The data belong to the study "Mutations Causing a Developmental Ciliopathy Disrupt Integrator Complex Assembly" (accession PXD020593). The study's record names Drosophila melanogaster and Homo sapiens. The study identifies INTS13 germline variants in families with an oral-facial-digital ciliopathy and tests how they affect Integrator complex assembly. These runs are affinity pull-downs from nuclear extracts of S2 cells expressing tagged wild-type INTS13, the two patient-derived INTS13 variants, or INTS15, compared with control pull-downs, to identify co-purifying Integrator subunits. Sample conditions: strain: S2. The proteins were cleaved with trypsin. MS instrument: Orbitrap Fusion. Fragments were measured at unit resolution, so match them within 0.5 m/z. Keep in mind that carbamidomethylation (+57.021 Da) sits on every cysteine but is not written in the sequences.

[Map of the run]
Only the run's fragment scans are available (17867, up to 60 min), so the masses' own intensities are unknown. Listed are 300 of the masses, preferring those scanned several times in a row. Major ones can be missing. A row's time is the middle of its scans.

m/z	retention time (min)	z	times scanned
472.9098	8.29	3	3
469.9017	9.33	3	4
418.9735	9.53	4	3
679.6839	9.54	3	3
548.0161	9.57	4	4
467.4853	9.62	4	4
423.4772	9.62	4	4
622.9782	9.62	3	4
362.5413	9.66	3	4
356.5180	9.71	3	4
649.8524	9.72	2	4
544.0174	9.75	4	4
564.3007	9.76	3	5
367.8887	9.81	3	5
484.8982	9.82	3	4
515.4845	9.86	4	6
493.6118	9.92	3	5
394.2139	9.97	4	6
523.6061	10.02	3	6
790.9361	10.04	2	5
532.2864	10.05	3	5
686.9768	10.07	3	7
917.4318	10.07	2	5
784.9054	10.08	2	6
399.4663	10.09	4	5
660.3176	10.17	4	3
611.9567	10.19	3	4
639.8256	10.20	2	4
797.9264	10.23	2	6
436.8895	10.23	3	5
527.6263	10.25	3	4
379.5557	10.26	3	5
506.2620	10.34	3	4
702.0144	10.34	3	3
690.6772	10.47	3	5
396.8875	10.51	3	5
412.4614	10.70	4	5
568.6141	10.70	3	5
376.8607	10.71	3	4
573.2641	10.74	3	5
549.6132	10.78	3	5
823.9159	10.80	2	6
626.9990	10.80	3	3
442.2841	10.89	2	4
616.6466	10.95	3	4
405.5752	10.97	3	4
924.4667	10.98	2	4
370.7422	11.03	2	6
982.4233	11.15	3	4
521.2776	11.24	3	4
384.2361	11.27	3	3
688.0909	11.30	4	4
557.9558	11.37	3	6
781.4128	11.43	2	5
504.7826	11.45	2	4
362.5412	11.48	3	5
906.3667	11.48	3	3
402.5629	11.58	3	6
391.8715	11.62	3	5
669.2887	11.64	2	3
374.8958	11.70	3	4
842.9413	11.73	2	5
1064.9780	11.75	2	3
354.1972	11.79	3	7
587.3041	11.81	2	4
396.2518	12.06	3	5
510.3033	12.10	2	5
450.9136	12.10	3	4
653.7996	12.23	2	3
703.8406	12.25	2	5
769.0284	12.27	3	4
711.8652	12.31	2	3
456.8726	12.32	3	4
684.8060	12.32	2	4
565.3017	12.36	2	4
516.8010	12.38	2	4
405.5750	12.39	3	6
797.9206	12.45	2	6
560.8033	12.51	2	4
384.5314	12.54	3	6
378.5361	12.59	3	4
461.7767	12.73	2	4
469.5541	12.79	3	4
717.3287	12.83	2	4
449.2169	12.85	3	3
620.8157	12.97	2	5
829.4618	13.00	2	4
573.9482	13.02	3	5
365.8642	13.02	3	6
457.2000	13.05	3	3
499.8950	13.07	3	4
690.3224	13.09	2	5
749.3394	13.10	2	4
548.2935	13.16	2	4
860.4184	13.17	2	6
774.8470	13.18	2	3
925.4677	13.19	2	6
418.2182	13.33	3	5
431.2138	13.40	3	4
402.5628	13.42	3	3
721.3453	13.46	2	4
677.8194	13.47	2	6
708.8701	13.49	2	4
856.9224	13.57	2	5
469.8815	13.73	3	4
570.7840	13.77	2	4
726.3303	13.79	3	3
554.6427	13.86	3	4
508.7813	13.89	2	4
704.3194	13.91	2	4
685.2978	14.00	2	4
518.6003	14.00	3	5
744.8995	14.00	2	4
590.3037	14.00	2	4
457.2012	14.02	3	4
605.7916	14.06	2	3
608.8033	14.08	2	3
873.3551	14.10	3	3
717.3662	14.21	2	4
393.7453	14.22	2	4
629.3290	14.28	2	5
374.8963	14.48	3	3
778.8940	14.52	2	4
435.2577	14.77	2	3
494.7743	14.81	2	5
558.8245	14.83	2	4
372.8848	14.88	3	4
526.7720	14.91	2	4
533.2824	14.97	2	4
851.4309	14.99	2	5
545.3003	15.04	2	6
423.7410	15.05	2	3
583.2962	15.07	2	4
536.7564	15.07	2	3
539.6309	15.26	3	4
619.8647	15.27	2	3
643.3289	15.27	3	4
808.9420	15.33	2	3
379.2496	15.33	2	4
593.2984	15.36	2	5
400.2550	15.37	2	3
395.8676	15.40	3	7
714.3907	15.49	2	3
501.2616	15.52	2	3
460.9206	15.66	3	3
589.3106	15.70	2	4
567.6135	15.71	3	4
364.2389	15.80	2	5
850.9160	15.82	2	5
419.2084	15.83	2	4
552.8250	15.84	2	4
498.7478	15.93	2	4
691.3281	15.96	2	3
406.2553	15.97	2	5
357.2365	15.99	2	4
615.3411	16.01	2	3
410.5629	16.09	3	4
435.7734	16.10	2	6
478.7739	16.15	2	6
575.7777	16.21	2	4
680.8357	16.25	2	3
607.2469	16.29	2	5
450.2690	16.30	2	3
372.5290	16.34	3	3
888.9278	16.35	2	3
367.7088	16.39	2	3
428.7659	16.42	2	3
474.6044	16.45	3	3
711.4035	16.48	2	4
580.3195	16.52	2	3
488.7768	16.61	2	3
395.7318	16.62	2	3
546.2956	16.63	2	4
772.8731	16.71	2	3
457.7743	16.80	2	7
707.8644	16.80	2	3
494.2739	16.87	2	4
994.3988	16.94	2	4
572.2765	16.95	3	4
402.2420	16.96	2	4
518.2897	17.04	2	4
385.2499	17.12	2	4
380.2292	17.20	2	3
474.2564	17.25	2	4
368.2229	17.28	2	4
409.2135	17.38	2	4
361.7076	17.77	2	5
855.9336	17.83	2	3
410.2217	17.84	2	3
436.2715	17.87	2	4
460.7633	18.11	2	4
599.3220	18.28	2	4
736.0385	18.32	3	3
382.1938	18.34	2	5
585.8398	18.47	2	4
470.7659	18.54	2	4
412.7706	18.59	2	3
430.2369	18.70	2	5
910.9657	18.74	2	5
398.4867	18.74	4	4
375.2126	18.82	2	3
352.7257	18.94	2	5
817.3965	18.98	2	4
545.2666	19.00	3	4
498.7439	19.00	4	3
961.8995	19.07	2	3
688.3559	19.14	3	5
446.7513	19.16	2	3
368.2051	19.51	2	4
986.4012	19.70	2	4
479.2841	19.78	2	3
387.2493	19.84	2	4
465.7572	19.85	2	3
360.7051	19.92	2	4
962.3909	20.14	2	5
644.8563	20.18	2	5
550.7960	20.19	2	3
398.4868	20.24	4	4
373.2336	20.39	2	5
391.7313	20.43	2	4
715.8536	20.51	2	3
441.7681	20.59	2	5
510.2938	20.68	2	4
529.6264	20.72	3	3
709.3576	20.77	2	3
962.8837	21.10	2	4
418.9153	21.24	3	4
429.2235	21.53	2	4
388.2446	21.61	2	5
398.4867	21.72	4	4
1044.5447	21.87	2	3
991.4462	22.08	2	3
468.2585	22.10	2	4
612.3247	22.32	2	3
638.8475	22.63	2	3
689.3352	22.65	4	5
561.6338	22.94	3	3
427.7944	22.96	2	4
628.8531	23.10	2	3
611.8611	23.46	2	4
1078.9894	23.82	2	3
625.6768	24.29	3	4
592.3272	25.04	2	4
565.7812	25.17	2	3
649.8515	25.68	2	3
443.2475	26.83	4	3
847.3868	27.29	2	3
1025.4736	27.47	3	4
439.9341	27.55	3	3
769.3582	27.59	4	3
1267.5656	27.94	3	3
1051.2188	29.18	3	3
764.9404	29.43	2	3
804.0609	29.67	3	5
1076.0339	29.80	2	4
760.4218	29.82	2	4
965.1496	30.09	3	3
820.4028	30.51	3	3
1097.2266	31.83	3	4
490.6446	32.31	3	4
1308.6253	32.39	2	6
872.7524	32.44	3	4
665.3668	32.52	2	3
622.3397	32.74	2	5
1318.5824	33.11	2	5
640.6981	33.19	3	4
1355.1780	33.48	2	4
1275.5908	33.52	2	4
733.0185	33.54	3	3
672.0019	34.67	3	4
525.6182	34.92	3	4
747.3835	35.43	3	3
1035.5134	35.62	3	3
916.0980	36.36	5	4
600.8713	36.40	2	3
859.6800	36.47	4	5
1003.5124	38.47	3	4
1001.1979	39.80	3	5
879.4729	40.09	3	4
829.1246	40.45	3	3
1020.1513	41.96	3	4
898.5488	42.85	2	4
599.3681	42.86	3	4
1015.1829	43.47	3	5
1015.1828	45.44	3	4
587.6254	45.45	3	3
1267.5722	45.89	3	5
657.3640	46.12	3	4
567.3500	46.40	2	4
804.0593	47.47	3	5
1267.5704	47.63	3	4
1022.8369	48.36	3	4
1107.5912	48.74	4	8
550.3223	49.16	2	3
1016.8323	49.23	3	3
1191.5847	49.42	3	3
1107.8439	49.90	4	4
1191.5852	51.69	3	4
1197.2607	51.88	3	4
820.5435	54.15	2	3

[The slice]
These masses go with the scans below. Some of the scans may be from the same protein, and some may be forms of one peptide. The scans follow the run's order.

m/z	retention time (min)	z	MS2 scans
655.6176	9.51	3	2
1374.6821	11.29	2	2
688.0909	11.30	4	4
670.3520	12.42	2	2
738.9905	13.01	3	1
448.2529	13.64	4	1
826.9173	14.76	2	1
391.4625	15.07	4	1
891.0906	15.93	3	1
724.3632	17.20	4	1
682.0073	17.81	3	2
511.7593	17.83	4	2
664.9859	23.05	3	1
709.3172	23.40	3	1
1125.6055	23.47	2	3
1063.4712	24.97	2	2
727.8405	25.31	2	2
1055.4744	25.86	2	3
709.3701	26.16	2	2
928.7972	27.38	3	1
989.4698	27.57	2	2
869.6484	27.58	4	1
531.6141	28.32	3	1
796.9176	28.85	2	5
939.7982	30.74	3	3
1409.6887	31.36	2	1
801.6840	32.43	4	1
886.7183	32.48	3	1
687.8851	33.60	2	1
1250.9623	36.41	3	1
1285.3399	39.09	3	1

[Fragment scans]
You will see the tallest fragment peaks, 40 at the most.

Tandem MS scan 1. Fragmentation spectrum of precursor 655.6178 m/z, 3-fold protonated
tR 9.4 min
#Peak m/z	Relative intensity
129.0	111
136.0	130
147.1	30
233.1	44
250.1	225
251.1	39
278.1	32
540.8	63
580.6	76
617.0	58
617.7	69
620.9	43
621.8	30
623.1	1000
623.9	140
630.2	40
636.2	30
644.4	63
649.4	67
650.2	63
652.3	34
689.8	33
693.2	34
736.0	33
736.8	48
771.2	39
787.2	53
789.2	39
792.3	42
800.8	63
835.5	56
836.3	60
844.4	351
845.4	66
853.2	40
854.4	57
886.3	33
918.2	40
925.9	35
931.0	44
Matches:
1. NYSESSHEIEHNNNYK (prob. 0.99)
Peak labels:
y_1-18: 129.0
imm. Y: 136.0
y_1: 147.1
a_2: 250.1
b_2: 278.1
y_10^2: 649.4
y_5: 652.3
b_7-18: 787.2
y_6: 789.2
y_13^2: 800.8
y_14^2: 844.4
y_15^2: 925.9

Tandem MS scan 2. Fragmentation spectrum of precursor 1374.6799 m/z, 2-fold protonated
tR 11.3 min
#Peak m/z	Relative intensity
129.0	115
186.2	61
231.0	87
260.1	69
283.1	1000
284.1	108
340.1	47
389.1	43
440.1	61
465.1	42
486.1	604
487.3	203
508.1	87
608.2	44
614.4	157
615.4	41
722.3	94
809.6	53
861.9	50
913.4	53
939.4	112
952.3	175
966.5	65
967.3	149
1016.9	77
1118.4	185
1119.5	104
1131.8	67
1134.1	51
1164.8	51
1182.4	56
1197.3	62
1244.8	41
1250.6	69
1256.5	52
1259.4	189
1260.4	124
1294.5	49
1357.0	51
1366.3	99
Matches:
1. TEPGKPGAVDSSAPAGGNQNNNAKPEIK (prob. 0.90)
Peak labels:
y_1-18: 129.0
b_2: 231.0
y_2: 260.1
y_3: 389.1
y_4: 486.1
y_4 13C: 487.3
y_5: 614.4
y_5 13C: 615.4
y_8: 913.4
b_10: 952.3
y_23^2: 1118.4
y_24^2: 1182.4
b_13: 1197.3
y_26-18^2: 1250.6
y_26^2: 1259.4
b_14: 1294.5

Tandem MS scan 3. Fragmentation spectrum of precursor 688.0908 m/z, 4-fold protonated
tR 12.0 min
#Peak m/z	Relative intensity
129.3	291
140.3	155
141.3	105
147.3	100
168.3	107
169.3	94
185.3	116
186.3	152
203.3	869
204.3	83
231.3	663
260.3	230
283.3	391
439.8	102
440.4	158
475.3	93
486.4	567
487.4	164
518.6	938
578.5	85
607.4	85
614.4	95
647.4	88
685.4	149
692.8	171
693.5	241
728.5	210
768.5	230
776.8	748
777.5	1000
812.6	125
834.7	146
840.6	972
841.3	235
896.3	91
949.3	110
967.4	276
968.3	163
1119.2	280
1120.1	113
Matches:
1. TEPGKPGAVDSSAPAGGNQNNN(+0.98)AKPEIK (prob. 0.30)
2. TEPGKPGAVDSSAPAGGN(+0.98)QNNNAKPEIK (prob. 0.25)
3. TEPGKPGAVDSSAPAGGNQN(+0.98)NNAKPEIK (prob. 0.15)
4. TEPGKPGAVDSSAPAGGNQNN(+0.98)NAKPEIK (prob. 0.10)
Peak labels, taking the likeliest candidate:
y_1: 147.3
a_2: 203.3
b_2: 231.3
y_2: 260.3
y_4: 486.4
y_4 13C: 487.4
y_15^3: 518.6
y_5: 614.4
y_6: 685.4
y_14^2: 728.5
y_15^2: 776.8
y_16^2: 812.6
y_26^3: 840.6
y_23^2: 1119.2

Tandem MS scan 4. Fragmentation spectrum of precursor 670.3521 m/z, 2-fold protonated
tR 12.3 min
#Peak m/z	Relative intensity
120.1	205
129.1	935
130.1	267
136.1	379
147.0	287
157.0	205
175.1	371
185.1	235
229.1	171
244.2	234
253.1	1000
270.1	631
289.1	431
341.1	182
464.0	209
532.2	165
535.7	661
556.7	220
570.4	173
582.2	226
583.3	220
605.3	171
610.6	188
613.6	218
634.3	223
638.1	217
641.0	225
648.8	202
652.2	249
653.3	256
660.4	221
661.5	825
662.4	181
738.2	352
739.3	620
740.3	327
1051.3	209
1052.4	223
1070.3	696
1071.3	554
Matches:
1. IRPPLESEENR (prob. 0.99)
Peak labels:
y_1-18: 157.0
y_1: 175.1
b_2-17: 253.1
b_2: 270.1
y_2: 289.1
y_9^2: 535.7
y_5: 634.3
parent-18^2: 661.5
y_9-18: 1052.4
y_9: 1070.3
y_9 13C: 1071.3

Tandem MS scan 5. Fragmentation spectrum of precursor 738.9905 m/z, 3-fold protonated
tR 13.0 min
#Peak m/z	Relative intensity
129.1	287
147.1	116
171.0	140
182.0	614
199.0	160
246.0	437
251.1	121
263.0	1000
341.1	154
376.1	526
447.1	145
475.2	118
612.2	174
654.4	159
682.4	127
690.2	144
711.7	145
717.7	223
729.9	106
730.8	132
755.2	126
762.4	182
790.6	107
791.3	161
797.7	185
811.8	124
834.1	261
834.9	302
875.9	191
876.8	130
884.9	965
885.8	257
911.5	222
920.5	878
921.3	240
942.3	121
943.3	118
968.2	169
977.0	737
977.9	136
Matches:
1. DM(+15.99)LATSASDVEHSQDHNDVK (prob. 0.99)
Peak labels:
y_1-18: 129.1
y_1: 147.1
y_2: 246.0
b_2: 263.0
b_3: 376.1
b_4: 447.1
y_4: 475.2
y_5: 612.2
y_11^2: 654.4
b_19^3: 690.2
y_12^2: 711.7
y_13^2: 755.2
y_14^2: 791.3
y_15^2: 834.9
y_16-18^2: 875.9
y_16^2: 884.9
y_17-18^2: 911.5
y_17^2: 920.5
y_8: 942.3
y_18^2: 977.0

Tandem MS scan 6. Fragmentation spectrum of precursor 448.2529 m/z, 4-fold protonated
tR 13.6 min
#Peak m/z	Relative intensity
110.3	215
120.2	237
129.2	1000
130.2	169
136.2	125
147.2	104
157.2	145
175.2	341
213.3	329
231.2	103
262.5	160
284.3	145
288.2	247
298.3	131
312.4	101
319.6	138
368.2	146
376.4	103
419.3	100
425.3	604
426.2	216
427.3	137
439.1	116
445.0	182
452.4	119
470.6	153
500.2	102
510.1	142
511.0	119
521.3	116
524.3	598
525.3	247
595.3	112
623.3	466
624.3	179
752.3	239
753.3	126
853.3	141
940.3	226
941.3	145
Matches:
1. VKTEHAALSTEVVHLR (prob. 0.99)
Peak labels:
y_1: 175.2
y_3^2: 213.3
y_4^2: 262.5
b_8^3: 284.3
y_2: 288.2
b_5^2: 298.3
y_5^2: 312.4
y_3: 425.3
y_3 13C: 426.2
y_12^3: 445.0
y_8^2: 470.6
y_4: 524.3
y_4 13C: 525.3
b_5: 595.3
y_5: 623.3
y_5 13C: 624.3
y_6: 752.3
y_6 13C: 753.3
y_7: 853.3
y_8: 940.3
y_8 13C: 941.3

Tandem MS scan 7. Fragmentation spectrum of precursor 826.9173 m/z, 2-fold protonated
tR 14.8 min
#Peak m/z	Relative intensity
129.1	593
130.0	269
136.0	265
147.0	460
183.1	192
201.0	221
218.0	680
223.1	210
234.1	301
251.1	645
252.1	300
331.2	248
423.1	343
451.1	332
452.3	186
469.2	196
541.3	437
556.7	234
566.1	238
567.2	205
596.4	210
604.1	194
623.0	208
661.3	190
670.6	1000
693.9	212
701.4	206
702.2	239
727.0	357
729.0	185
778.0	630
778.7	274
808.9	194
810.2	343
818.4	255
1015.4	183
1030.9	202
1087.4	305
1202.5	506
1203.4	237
Matches:
1. AELHN(+0.98)GNSNSSPLLAK (prob. 0.98)
Peak labels:
y_1-18: 129.1
y_1: 147.0
b_2-18: 183.1
b_2 or y_2-17: 201.0
y_2: 218.0
y_3: 331.2
a_4: 423.1
b_4: 451.1
y_5: 541.3
b_11^2: 556.7
b_5: 566.1
y_13-18^2: 661.3
y_13^2: 670.6
y_14^2: 727.0
y_11: 1087.4
y_12: 1202.5
y_12 13C: 1203.4

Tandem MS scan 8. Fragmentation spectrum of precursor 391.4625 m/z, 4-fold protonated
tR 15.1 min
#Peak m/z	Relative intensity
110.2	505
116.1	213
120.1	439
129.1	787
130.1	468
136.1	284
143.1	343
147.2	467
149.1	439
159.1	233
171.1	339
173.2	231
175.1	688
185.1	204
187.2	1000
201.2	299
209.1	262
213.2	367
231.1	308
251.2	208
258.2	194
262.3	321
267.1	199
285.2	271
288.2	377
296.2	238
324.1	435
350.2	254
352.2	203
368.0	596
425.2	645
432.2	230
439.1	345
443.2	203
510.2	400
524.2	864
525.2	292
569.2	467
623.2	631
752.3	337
Against scan 6, this peptide measures about 227.16 Da lighter. Recurring here: scan 6's y_1, y_2, y_3, y_4 and y_6. Shifted by that mass: that scan's b_5 to 368.0 (b_3 here).
Matches:
1. TEHAALSTEVVHLR (prob. 0.99)
Peak labels:
imm. H: 110.2
b_2^2: 116.1
y_1: 175.1
b_2: 231.1
y_7^3: 285.2
y_2: 288.2
b_3-18: 350.2
y_9^3: 352.2
b_3: 368.0
y_3: 425.2
b_4: 439.1
b_5: 510.2
y_4: 524.2
y_4 13C: 525.2
y_5 or b_6: 623.2
y_6: 752.3

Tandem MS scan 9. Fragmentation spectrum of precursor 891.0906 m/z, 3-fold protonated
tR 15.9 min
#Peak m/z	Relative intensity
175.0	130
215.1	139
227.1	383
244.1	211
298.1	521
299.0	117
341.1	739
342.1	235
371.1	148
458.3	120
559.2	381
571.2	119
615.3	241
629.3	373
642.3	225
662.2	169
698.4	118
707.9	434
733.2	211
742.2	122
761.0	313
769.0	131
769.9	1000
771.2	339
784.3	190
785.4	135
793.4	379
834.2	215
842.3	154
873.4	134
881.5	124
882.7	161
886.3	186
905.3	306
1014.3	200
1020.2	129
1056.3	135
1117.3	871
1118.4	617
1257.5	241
Matches:
1. RLTSLAEDQNEPEAPDATANNTSAR (prob. 0.99)
Peak labels:
y_1: 175.0
b_3: 371.1
b_4: 458.3
y_11^2: 559.2
b_5: 571.2
b_11^2: 629.3
b_6: 642.3
y_6: 662.2
y_14^2: 707.9
y_7: 733.2
b_13^2: 742.2
b_7: 771.2
y_8: 834.2
b_8: 886.3
y_9: 905.3
b_9: 1014.3
y_10: 1020.2
y_11: 1117.3
y_11 13C: 1118.4
b_11: 1257.5

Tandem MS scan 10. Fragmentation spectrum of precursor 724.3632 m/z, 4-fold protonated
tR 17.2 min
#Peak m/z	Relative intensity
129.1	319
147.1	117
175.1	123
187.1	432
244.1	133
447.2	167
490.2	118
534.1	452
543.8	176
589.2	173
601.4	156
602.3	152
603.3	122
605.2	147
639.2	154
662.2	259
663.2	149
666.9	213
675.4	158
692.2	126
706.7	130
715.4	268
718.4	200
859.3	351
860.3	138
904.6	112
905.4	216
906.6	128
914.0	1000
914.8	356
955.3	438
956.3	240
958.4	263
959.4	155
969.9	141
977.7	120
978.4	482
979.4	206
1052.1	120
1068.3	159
Matches:
1. KLAEAAANGEIPLEVHTESSNAGASSANR (prob. 0.90)
Peak labels:
y_1: 175.1
y_4: 447.2
y_5: 534.1
y_6: 605.2
y_7: 662.2
y_18^2: 914.0
b_10: 955.3
b_10 13C: 956.3
b_11: 1068.3

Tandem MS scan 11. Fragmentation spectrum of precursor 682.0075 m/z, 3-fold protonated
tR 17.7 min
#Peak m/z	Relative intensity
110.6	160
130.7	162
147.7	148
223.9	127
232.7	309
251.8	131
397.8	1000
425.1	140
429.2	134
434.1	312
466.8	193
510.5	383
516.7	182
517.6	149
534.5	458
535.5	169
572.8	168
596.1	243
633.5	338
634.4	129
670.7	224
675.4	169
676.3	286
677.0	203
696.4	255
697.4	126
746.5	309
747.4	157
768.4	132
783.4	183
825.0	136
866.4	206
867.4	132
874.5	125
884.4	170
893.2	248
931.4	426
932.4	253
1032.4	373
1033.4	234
Matches:
1. CVHIWSTQTGQLVHSYK (prob. 0.99)
Peak labels:
b_4: 510.5
y_9^2: 516.7
y_4: 534.5
y_4 13C: 535.5
y_5: 633.5
y_5 13C: 634.4
parent-18^3: 676.3
b_5: 696.4
b_5 13C: 697.4
y_6: 746.5
y_6 13C: 747.4
b_6: 783.4
b_7-18: 866.4
b_7-18 13C: 867.4
y_7: 874.5
b_7: 884.4
y_15^2: 893.2
y_8: 931.4
y_8 13C: 932.4
y_9: 1032.4
y_9 13C: 1033.4

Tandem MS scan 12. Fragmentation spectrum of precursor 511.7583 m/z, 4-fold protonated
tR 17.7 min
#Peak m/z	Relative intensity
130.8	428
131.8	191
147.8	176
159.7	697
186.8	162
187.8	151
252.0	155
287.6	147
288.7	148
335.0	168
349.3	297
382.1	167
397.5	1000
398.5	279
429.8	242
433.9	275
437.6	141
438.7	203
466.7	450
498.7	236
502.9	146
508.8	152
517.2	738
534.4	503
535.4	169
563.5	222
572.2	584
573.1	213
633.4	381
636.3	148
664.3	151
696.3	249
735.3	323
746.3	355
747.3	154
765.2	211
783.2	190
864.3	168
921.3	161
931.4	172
The same neutral mass as scan 11, at another charge and at about the same time. The peaks in common include that scan's b_5, b_6, y_4, y_5, y_6 and y_8.
Matches:
1. CVHIWSTQTGQLVHSYK (prob. 0.99)
Peak labels:
b_2^2: 130.8
y_8^2: 466.7
y_9^2: 517.2
y_4: 534.4
y_4 13C: 535.4
y_5: 633.4
b_5: 696.3
y_6: 746.3
y_6 13C: 747.3
b_6: 783.2
y_8: 931.4

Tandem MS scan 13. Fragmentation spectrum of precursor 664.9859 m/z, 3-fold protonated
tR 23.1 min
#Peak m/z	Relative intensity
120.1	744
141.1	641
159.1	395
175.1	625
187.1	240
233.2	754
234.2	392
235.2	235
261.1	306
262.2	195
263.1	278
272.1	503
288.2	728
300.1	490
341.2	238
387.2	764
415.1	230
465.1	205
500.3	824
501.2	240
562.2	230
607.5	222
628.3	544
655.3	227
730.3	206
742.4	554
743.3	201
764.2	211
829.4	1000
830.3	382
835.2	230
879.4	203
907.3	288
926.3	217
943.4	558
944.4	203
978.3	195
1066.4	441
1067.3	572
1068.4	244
Matches:
1. IWDM(+15.99)SDANTNSNQLVLR (prob. 0.99)
Peak labels:
imm. W: 159.1
y_1: 175.1
a_2: 272.1
y_2: 288.2
b_2: 300.1
y_3: 387.2
b_3: 415.1
y_4: 500.3
y_4 13C: 501.2
b_4: 562.2
y_5: 628.3
y_6: 742.4
y_6 13C: 743.3
b_6: 764.2
y_7: 829.4
y_7 13C: 830.3
b_7: 835.2
y_8: 943.4
y_8 13C: 944.4

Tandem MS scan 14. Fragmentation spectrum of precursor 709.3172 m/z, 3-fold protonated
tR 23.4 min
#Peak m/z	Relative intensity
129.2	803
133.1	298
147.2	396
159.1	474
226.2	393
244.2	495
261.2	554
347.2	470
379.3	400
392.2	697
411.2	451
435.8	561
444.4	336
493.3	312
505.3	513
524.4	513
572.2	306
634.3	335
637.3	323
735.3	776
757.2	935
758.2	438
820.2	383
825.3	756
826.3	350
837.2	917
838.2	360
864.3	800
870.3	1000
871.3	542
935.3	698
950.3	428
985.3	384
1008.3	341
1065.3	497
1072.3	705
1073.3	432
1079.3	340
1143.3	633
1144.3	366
Matches:
1. WCPQGQLLASCSDDM(+15.99)TLK (prob. 0.99)
Peak labels:
y_1: 147.2
imm. W: 159.1
b_2: 347.2
y_10^2 or b_4: 572.2
b_6: 757.2
b_6 13C: 758.2
y_7: 825.3
y_7 13C: 826.3
b_7: 870.3
b_7 13C: 871.3
y_8: 985.3
y_9: 1072.3
y_9 13C: 1073.3
y_10: 1143.3
y_10 13C: 1144.3

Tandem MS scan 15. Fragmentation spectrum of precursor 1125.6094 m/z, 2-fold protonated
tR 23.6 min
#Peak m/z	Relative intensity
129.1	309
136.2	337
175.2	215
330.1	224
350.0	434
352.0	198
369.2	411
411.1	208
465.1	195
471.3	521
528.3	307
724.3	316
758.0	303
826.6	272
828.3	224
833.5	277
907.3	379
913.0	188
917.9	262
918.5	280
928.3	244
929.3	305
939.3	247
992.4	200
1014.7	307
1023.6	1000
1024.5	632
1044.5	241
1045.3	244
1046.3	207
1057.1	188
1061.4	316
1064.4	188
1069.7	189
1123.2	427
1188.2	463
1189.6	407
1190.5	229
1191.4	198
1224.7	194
Matches:
1. LSAVAAAGGQLSTPSSTTAPLPPR (prob. 0.90)
Peak labels:
y_1: 175.2
y_3-17: 352.0
y_3: 369.2
y_4-17: 465.1
y_9 or b_11: 939.3
y_11: 1123.2
y_12 or b_14: 1224.7

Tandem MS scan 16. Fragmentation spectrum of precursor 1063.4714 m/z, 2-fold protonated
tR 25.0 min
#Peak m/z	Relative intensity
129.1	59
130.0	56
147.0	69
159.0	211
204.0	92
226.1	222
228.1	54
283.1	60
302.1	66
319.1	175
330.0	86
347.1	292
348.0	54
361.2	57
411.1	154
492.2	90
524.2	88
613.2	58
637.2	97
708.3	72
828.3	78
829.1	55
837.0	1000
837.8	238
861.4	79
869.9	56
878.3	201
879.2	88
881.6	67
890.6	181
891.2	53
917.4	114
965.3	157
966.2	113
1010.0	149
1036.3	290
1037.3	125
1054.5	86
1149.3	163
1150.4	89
Matches:
1. WCPQGQLLASCSDDM(+15.99)TLK (prob. 0.90)
Peak labels:
y_1-18: 129.1
y_1: 147.0
a_2: 319.1
b_2: 347.1
y_3: 361.2
y_16-18^2: 881.6
y_16^2: 890.6

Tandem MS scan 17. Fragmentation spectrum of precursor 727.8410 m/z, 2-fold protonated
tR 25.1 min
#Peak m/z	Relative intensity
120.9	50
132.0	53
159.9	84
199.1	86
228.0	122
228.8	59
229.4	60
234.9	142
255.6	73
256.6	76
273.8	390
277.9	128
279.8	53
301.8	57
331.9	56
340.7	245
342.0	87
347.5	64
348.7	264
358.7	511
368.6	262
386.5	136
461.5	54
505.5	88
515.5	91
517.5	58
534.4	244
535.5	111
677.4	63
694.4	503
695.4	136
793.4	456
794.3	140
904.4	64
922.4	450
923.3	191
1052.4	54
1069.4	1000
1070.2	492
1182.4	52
Matches:
1. GTGGIFEVCWNSK (prob. 0.99)
Peak labels:
b_3-17: 199.1
b_5: 386.5
b_6-18: 515.5
y_4: 534.4
y_5-17: 677.4
y_5: 694.4
y_5 13C: 695.4
y_6: 793.4
y_6 13C: 794.3
y_7: 922.4
y_7 13C: 923.3
y_8-17: 1052.4
y_8: 1069.4
y_8 13C: 1070.2
y_9: 1182.4

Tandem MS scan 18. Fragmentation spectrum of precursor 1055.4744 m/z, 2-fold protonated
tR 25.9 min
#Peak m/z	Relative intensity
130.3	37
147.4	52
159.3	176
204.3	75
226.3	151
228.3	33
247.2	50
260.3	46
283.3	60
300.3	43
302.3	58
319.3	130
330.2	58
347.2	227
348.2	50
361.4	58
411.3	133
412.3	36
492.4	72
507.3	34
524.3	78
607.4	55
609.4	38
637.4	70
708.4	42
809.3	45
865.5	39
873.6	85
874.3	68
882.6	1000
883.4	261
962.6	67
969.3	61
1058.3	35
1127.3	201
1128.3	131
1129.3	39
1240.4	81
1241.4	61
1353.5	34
Relative to scan 16, this peptide measures about 15.99 Da lighter. Recurring here: that scan's b_2, y_1 and y_3. Shifted by that mass, divided by the ion's charge: that scan's y_16^2 to 882.6.
Matches:
1. WCPQGQLLASCSDDMTLK (prob. 0.99)
Peak labels:
y_1-17: 130.3
y_1: 147.4
y_2: 260.3
a_2: 319.3
b_2: 347.2
y_3: 361.4
y_4: 492.4
y_5: 607.4
y_7: 809.3
y_16-18^2: 873.6
y_16^2: 882.6
y_17^2: 962.6
y_8: 969.3
y_10: 1127.3
y_10 13C: 1128.3
y_11: 1240.4
y_11 13C: 1241.4

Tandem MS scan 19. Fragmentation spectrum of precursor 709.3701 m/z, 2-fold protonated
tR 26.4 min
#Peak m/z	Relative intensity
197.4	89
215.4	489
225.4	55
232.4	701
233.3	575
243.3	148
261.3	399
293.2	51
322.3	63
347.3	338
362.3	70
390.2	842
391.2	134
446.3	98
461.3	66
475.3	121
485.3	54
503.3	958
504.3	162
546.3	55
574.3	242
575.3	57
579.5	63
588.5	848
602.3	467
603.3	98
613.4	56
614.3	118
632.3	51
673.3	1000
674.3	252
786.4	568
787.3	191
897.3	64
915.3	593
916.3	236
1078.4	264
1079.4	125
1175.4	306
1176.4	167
Matches:
1. NQM(+15.99)LAAAKARGDR (prob. 0.65)
2. IEFIEEKQPER (prob. 0.10)
Peak labels, taking the likeliest candidate:
b_2-18: 225.4
b_2: 243.3
y_3: 347.3
a_3: 362.3
b_3: 390.2
b_3 13C: 391.2
a_4: 475.3
y_4 or b_4: 503.3
a_5: 546.3
b_5 or y_5: 574.3
y_11-18^2: 579.5
y_11^2: 588.5
y_9: 915.3
y_9 13C: 916.3
y_11: 1175.4
y_11 13C: 1176.4

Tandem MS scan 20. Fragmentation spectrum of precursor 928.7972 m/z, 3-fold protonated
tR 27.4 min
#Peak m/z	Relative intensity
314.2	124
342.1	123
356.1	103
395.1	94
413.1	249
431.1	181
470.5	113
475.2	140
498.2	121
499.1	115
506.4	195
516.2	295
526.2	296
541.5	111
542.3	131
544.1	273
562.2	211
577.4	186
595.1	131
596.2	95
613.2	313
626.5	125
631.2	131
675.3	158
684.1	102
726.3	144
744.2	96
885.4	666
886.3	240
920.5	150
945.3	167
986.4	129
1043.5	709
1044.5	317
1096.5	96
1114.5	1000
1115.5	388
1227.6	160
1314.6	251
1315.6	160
Matches:
1. SQQAAAAAAVAAAAVAVAN(+0.98)GSSPASNAGVDSK (prob. 0.50)
Peak labels:
b_22^2: 920.5
y_10: 945.3
y_24^2: 1043.5
y_26^2: 1114.5

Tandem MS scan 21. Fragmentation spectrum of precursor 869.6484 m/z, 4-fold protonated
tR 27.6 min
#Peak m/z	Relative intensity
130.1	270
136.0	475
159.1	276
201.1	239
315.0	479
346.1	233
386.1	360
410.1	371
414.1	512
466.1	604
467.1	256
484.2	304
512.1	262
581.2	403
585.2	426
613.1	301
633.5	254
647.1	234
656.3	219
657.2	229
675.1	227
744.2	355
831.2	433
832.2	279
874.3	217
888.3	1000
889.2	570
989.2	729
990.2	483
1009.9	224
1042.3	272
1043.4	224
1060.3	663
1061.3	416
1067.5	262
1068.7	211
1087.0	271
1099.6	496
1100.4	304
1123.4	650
Matches:
1. GGAEVPSNKDVTSLDWNCDGSLLATGSYDGYAR (prob. 0.90)
Peak labels:
imm. Y: 136.0
imm. W: 159.1
b_4: 315.0
b_5: 414.1
y_4: 466.1
y_4 13C: 467.1
y_5: 581.2
y_6: 744.2
y_7: 831.2
y_7 13C: 832.2
y_8: 888.3
y_8 13C: 889.2
y_9: 989.2
y_9 13C: 990.2
y_10-18: 1042.3
y_10-18 13C: 1043.4
y_10: 1060.3
y_10 13C: 1061.3

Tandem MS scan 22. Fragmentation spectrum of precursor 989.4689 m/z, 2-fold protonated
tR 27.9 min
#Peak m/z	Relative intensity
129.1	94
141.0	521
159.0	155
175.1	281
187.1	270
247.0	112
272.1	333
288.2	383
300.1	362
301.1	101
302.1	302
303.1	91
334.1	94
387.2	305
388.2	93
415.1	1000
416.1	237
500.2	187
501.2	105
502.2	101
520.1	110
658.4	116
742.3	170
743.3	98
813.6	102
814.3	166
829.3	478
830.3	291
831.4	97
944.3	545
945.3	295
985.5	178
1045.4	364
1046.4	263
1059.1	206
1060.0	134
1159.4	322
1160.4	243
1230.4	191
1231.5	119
Against scan 13, the neutral mass is about 15.01 Da lighter. Shared peaks include that scan's b_2, b_3, y_1, y_2, y_3, y_4, y_6 and y_7.
Matches:
1. IWDMSDANTN(+0.98)SNQLVLR (prob. 0.65)
2. IWDMSDANTNSN(+0.98)QLVLR (prob. 0.15)
3. IWDMSDANTNSNQ(+0.98)LVLR (prob. 0.15)
Peak labels, taking the likeliest candidate:
imm. W: 159.0
y_1: 175.1
a_2: 272.1
y_2: 288.2
b_2: 300.1
y_3: 387.2
y_3 13C: 388.2
b_3: 415.1
b_3 13C: 416.1
y_4: 500.2
y_6: 742.3
y_6 13C: 743.3
y_7: 829.3
y_7 13C: 830.3
y_8: 944.3
y_8 13C: 945.3
y_9: 1045.4
y_9 13C: 1046.4
y_10: 1159.4
y_10 13C: 1160.4
y_11: 1230.4
y_11 13C: 1231.5

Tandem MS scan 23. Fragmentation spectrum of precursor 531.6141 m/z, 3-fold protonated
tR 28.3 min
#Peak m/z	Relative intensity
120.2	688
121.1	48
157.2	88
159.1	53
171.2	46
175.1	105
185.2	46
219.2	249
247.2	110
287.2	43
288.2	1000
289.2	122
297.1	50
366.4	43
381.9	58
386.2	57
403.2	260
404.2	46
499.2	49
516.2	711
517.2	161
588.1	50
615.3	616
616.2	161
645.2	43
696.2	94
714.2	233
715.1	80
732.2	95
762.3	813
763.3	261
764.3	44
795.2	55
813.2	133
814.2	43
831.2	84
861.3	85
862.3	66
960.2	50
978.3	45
Matches:
1. VGASASDGSVFVLDLR (prob. 0.99)
Peak labels:
imm. F: 120.2
b_2: 157.2
y_1: 175.1
y_2: 288.2
b_4-18: 297.1
y_6^2: 381.9
y_3: 403.2
y_3 13C: 404.2
y_4-17: 499.2
y_4: 516.2
y_4 13C: 517.2
b_7: 588.1
y_5: 615.3
y_5 13C: 616.2
b_8: 645.2
b_9-18: 714.2
b_9-18 13C: 715.1
b_9: 732.2
y_6: 762.3
y_6 13C: 763.3
b_10-18: 813.2
b_10-18 13C: 814.2
b_10: 831.2
y_7: 861.3
b_11: 978.3

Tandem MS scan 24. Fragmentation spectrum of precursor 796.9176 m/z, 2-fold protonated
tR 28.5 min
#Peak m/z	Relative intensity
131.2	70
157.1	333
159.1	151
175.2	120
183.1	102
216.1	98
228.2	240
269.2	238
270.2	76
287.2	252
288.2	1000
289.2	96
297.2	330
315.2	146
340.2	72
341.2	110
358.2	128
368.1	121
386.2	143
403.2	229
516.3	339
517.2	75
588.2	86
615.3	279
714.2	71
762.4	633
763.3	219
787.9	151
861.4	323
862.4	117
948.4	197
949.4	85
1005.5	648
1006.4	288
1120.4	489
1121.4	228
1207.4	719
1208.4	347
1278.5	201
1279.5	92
The same neutral mass as scan 23, in a different charge state and at about the same time. The peaks in common include scan 23's b_7, y_1, y_2, y_3, y_4, y_5, y_6 and y_7.
Matches:
1. VGASASDGSVFVLDLR (prob. 0.99)
Peak labels:
b_2: 157.1
y_1: 175.2
b_3: 228.2
a_4: 287.2
y_2: 288.2
b_4-18: 297.2
b_4: 315.2
a_5: 358.2
b_5-18: 368.1
b_5: 386.2
y_3: 403.2
y_4: 516.3
y_4 13C: 517.2
b_7: 588.2
y_5: 615.3
b_9-18: 714.2
y_6: 762.4
y_6 13C: 763.3
parent-18^2: 787.9
y_7: 861.4
y_7 13C: 862.4
y_8: 948.4
y_8 13C: 949.4
y_9: 1005.5
y_9 13C: 1006.4
y_10: 1120.4
y_10 13C: 1121.4
y_11: 1207.4
y_11 13C: 1208.4
y_12: 1278.5
y_12 13C: 1279.5

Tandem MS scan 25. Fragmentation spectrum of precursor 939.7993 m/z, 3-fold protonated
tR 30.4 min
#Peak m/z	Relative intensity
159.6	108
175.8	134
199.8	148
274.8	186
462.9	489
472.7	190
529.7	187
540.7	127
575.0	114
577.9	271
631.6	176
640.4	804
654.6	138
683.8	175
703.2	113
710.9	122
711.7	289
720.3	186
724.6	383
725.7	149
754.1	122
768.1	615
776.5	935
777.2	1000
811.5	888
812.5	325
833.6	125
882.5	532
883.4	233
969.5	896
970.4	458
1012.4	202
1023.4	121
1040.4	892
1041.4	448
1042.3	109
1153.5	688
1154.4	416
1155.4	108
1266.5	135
Matches:
1. WSPTGPGTNNPNTNLILASASFDSTVR (prob. 0.90)
Peak labels:
b_14-18^2: 710.9
b_14^2: 720.3
y_6: 724.6
y_6 13C: 725.7
b_15^2: 776.5
y_7: 811.5
y_7 13C: 812.5
y_8: 882.5
y_8 13C: 883.4
y_9: 969.5
y_9 13C: 970.4
b_10: 1012.4
y_10-17: 1023.4
y_10: 1040.4
y_10 13C: 1041.4
y_11: 1153.5
y_11 13C: 1154.4
y_12: 1266.5

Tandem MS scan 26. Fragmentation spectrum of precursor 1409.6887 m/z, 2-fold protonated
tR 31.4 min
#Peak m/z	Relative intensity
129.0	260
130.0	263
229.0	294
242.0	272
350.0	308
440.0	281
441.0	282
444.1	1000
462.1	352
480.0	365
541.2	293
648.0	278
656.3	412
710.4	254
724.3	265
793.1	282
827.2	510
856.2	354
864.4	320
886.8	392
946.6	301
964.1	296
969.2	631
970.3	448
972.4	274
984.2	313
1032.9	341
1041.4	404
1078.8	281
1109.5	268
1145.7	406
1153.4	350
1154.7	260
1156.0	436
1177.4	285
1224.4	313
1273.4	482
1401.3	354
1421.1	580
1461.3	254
Matches:
1. WSPTGPGTNNPN(+0.98)TNLILASASFDSTVR (prob. 0.10)
2. WSPTGPGTNNPNTN(+0.98)LILASASFDSTVR (prob. 0.10)
3. WSPTGPGTN(+0.98)NPNTNLILASASFDSTVR (prob. 0.05)
Peak labels, taking the likeliest candidate:
a_4 or y_4-18: 444.1
y_4: 462.1
y_6: 724.3
y_9: 969.2
y_9 13C: 970.3
b_11: 1109.5
y_22^2: 1145.7
y_11: 1153.4
b_12: 1224.4
y_25^2: 1273.4

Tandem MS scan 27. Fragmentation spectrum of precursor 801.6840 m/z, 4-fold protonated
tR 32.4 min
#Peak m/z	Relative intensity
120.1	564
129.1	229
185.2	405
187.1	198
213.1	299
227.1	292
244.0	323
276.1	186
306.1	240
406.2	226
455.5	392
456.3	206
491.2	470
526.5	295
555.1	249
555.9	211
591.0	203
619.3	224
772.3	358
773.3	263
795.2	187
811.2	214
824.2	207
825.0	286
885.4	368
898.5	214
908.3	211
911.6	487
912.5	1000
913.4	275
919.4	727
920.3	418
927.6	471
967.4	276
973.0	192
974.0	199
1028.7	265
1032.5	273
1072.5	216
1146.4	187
Matches:
1. QQQQQAVVAAGAGLPLSTNSAAAQAAAVAAAAVAK (prob. 0.60)
Peak labels:
y_1-18 or b_2^2: 129.1
b_7^2: 406.2
b_9^2: 491.2
b_12^2: 591.0
b_7: 811.2
y_21^2: 927.6
b_24^2: 1146.4

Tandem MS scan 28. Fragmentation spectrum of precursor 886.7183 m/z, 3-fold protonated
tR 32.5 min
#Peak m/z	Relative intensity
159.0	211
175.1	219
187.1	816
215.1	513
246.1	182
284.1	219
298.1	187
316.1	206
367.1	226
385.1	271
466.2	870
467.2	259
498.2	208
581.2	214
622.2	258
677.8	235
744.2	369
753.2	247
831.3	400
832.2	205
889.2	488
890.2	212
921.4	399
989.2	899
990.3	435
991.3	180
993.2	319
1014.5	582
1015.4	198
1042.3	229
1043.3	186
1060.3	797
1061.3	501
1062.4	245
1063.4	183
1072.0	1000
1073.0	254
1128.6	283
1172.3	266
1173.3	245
Compared with scan 21, the neutral mass is about 817.43 Da lighter. The peaks in common include that scan's y_4, y_5, y_6, y_7, y_9 and y_10.
Matches:
1. DVTSLDWNCDGSLLATGSYDGYAR with a sodium ion in place of a proton (+21.982 Da); the site is not settled (prob. 0.90)
Peak labels:
imm. W: 159.0
y_1: 175.1
a_2: 187.1
b_2: 215.1
y_2: 246.1
b_3-18: 298.1
b_3: 316.1
b_4-18: 385.1
y_4: 466.2
y_4 13C: 467.2
b_5-18: 498.2
y_5: 581.2
b_12-18^2: 677.8
y_6: 744.2
y_7: 831.3
y_7 13C: 832.2
y_17^2: 921.4
y_9: 989.2
y_9 13C: 990.3
y_18^2: 1014.5
y_10-18: 1042.3
y_10-18 13C: 1043.3
y_10: 1060.3
y_10 13C: 1061.3
y_19^2: 1072.0
y_20^2: 1128.6
y_21^2: 1172.3

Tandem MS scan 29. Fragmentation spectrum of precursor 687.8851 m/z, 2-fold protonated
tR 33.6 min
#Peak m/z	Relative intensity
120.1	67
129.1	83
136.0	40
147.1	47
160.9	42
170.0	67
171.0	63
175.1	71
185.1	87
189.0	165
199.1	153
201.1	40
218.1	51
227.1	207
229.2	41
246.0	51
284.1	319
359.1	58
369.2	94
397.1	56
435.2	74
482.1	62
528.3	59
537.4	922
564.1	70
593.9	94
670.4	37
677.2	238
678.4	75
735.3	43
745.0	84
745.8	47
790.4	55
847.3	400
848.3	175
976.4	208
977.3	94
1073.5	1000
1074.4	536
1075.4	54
Matches:
1. TSIPEGILEFIR (prob. 0.99)
Peak labels:
imm. F: 120.1
a_2: 160.9
y_1: 175.1
b_2: 189.0
b_3-18: 284.1
y_3: 435.2
y_9^2: 537.4
y_4: 564.1
y_10^2: 593.9
y_5: 677.2
y_5 13C: 678.4
y_6: 790.4
y_7: 847.3
y_7 13C: 848.3
y_8: 976.4
y_8 13C: 977.3
y_9: 1073.5
y_9 13C: 1074.4

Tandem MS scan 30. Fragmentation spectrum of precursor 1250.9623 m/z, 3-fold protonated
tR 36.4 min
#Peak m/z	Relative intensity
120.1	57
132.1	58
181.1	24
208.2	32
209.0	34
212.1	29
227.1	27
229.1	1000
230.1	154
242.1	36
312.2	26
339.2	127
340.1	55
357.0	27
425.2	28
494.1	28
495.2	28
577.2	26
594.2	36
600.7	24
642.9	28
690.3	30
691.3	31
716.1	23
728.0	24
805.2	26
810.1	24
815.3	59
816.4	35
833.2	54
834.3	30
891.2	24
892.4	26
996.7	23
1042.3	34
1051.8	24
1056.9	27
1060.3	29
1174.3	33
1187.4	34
Matches: no peptide assigned

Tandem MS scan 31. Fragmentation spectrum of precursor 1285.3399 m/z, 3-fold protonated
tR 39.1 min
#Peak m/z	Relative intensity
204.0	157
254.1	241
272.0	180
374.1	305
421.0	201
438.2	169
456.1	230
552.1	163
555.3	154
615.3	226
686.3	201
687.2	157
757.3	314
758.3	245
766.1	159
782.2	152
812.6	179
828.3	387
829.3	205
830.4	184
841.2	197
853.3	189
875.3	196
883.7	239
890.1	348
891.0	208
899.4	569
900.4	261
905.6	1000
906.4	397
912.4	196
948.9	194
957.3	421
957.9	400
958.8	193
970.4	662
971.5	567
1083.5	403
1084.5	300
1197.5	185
Matches:
1. SYTSMPVVHPININVNFMPSSPSASLLAAAAAAAVAVGK (prob. 0.90)
Peak labels:
y_2: 204.0
y_4: 374.1
b_4-18: 421.0
y_5-17: 456.1
b_5-18: 552.1
y_7: 615.3
y_8: 686.3
y_9: 757.3
b_7: 766.1
y_10: 828.3
y_10 13C: 829.3
b_16^2: 883.7
y_11: 899.4
y_11 13C: 900.4
y_21^2: 905.6
b_17^2: 957.3
y_12: 970.4
y_13: 1083.5
y_13 13C: 1084.5

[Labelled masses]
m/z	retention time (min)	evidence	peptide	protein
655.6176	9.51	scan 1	NYSESSHEIEHNNNYK	cwo
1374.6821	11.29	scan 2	TEPGKPGAVDSSAPAGGNQNNNAKPEIK	ebi
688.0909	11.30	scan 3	TEPGKPGAVDSSAPAGGNQNNN(+0.98)AKPEIK (site uncertain)	ebi
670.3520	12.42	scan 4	IRPPLESEENR	ncd
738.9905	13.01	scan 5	DM(+15.99)LATSASDVEHSQDHNDVK	cwo
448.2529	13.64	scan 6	VKTEHAALSTEVVHLR	ncd
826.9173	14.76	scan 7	AELHN(+0.98)GNSNSSPLLAK	cwo
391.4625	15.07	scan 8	TEHAALSTEVVHLR	ncd
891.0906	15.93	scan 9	RLTSLAEDQNEPEAPDATANNTSAR	Incenp
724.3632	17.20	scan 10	KLAEAAANGEIPLEVHTESSNAGASSANR	cwo
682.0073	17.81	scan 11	CVHIWSTQTGQLVHSYK	ebi
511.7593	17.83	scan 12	CVHIWSTQTGQLVHSYK	ebi
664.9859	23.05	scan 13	IWDM(+15.99)SDANTNSNQLVLR	ebi
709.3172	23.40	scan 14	WCPQGQLLASCSDDM(+15.99)TLK	ebi
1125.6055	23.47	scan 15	LSAVAAAGGQLSTPSSTTAPLPPR	cwo
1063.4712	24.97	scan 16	WCPQGQLLASCSDDM(+15.99)TLK	ebi
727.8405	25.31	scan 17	GTGGIFEVCWNSK	ebi
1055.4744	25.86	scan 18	WCPQGQLLASCSDDMTLK	ebi
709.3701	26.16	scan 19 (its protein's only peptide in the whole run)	NQM(+15.99)LAAAKARGDR (uncertain)	IP10544p (Q4V3M9), if the peptide is right (rests on one peptide)
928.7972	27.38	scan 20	SQQAAAAAAVAAAAVAVAN(+0.98)GSSPASNAGVDSK (uncertain)	cwo, if the peptide is right
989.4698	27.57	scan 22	IWDMSDANTN(+0.98)SNQLVLR (site uncertain)	ebi
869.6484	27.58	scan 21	GGAEVPSNKDVTSLDWNCDGSLLATGSYDGYAR	ebi
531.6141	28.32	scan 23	VGASASDGSVFVLDLR	ebi
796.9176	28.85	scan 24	VGASASDGSVFVLDLR	ebi
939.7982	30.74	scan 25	WSPTGPGTNNPNTNLILASASFDSTVR	ebi
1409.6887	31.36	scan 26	WSPTGPGTNNPN(+0.98)TNLILASASFDSTVR (only a guess)	ebi, if the peptide is right
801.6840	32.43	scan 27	QQQQQAVVAAGAGLPLSTNSAAAQAAAVAAAAVAK (uncertain)	cwo, if the peptide is right
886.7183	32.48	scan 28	DVTSLDWNCDGSLLATGSYDGYAR with a sodium ion in place of a proton (+21.982 Da); the site is not settled	ebi
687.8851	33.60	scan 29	TSIPEGILEFIR	hay
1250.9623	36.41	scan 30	unlabelled	-
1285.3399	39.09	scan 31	SYTSMPVVHPININVNFMPSSPSASLLAAAAAAAVAVGK	cwo

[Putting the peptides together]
- Scans 1, 5, 7, 10, 15 and 31: 6 peptides of Transcription factor cwo (cwo, Q9VGZ5). These scans cover residues 204-223, 414-429, 489-517, 535-574 and 614-652 of its 698 residues. Scans 20 and 27 may belong here too.
- Scans 2, 3, 11, 12, 13, 14, 16, 17, 18, 21, 22, 23, 24, 25 and 28: 9 peptides of F-box-like/WD repeat-containing protein ebi (ebi, Q95RJ9). These scans cover residues 98-125, 381-397, 403-435, 542-559, 584-610, 650-679 and 683-698 of its 700 residues. Scan 26 may belong here too.
- Scans 4, 6 and 8: 3 peptides of Protein claret segregational (ncd, P20480). These scans cover residues 289-304 and 355-365 of its 700 residues.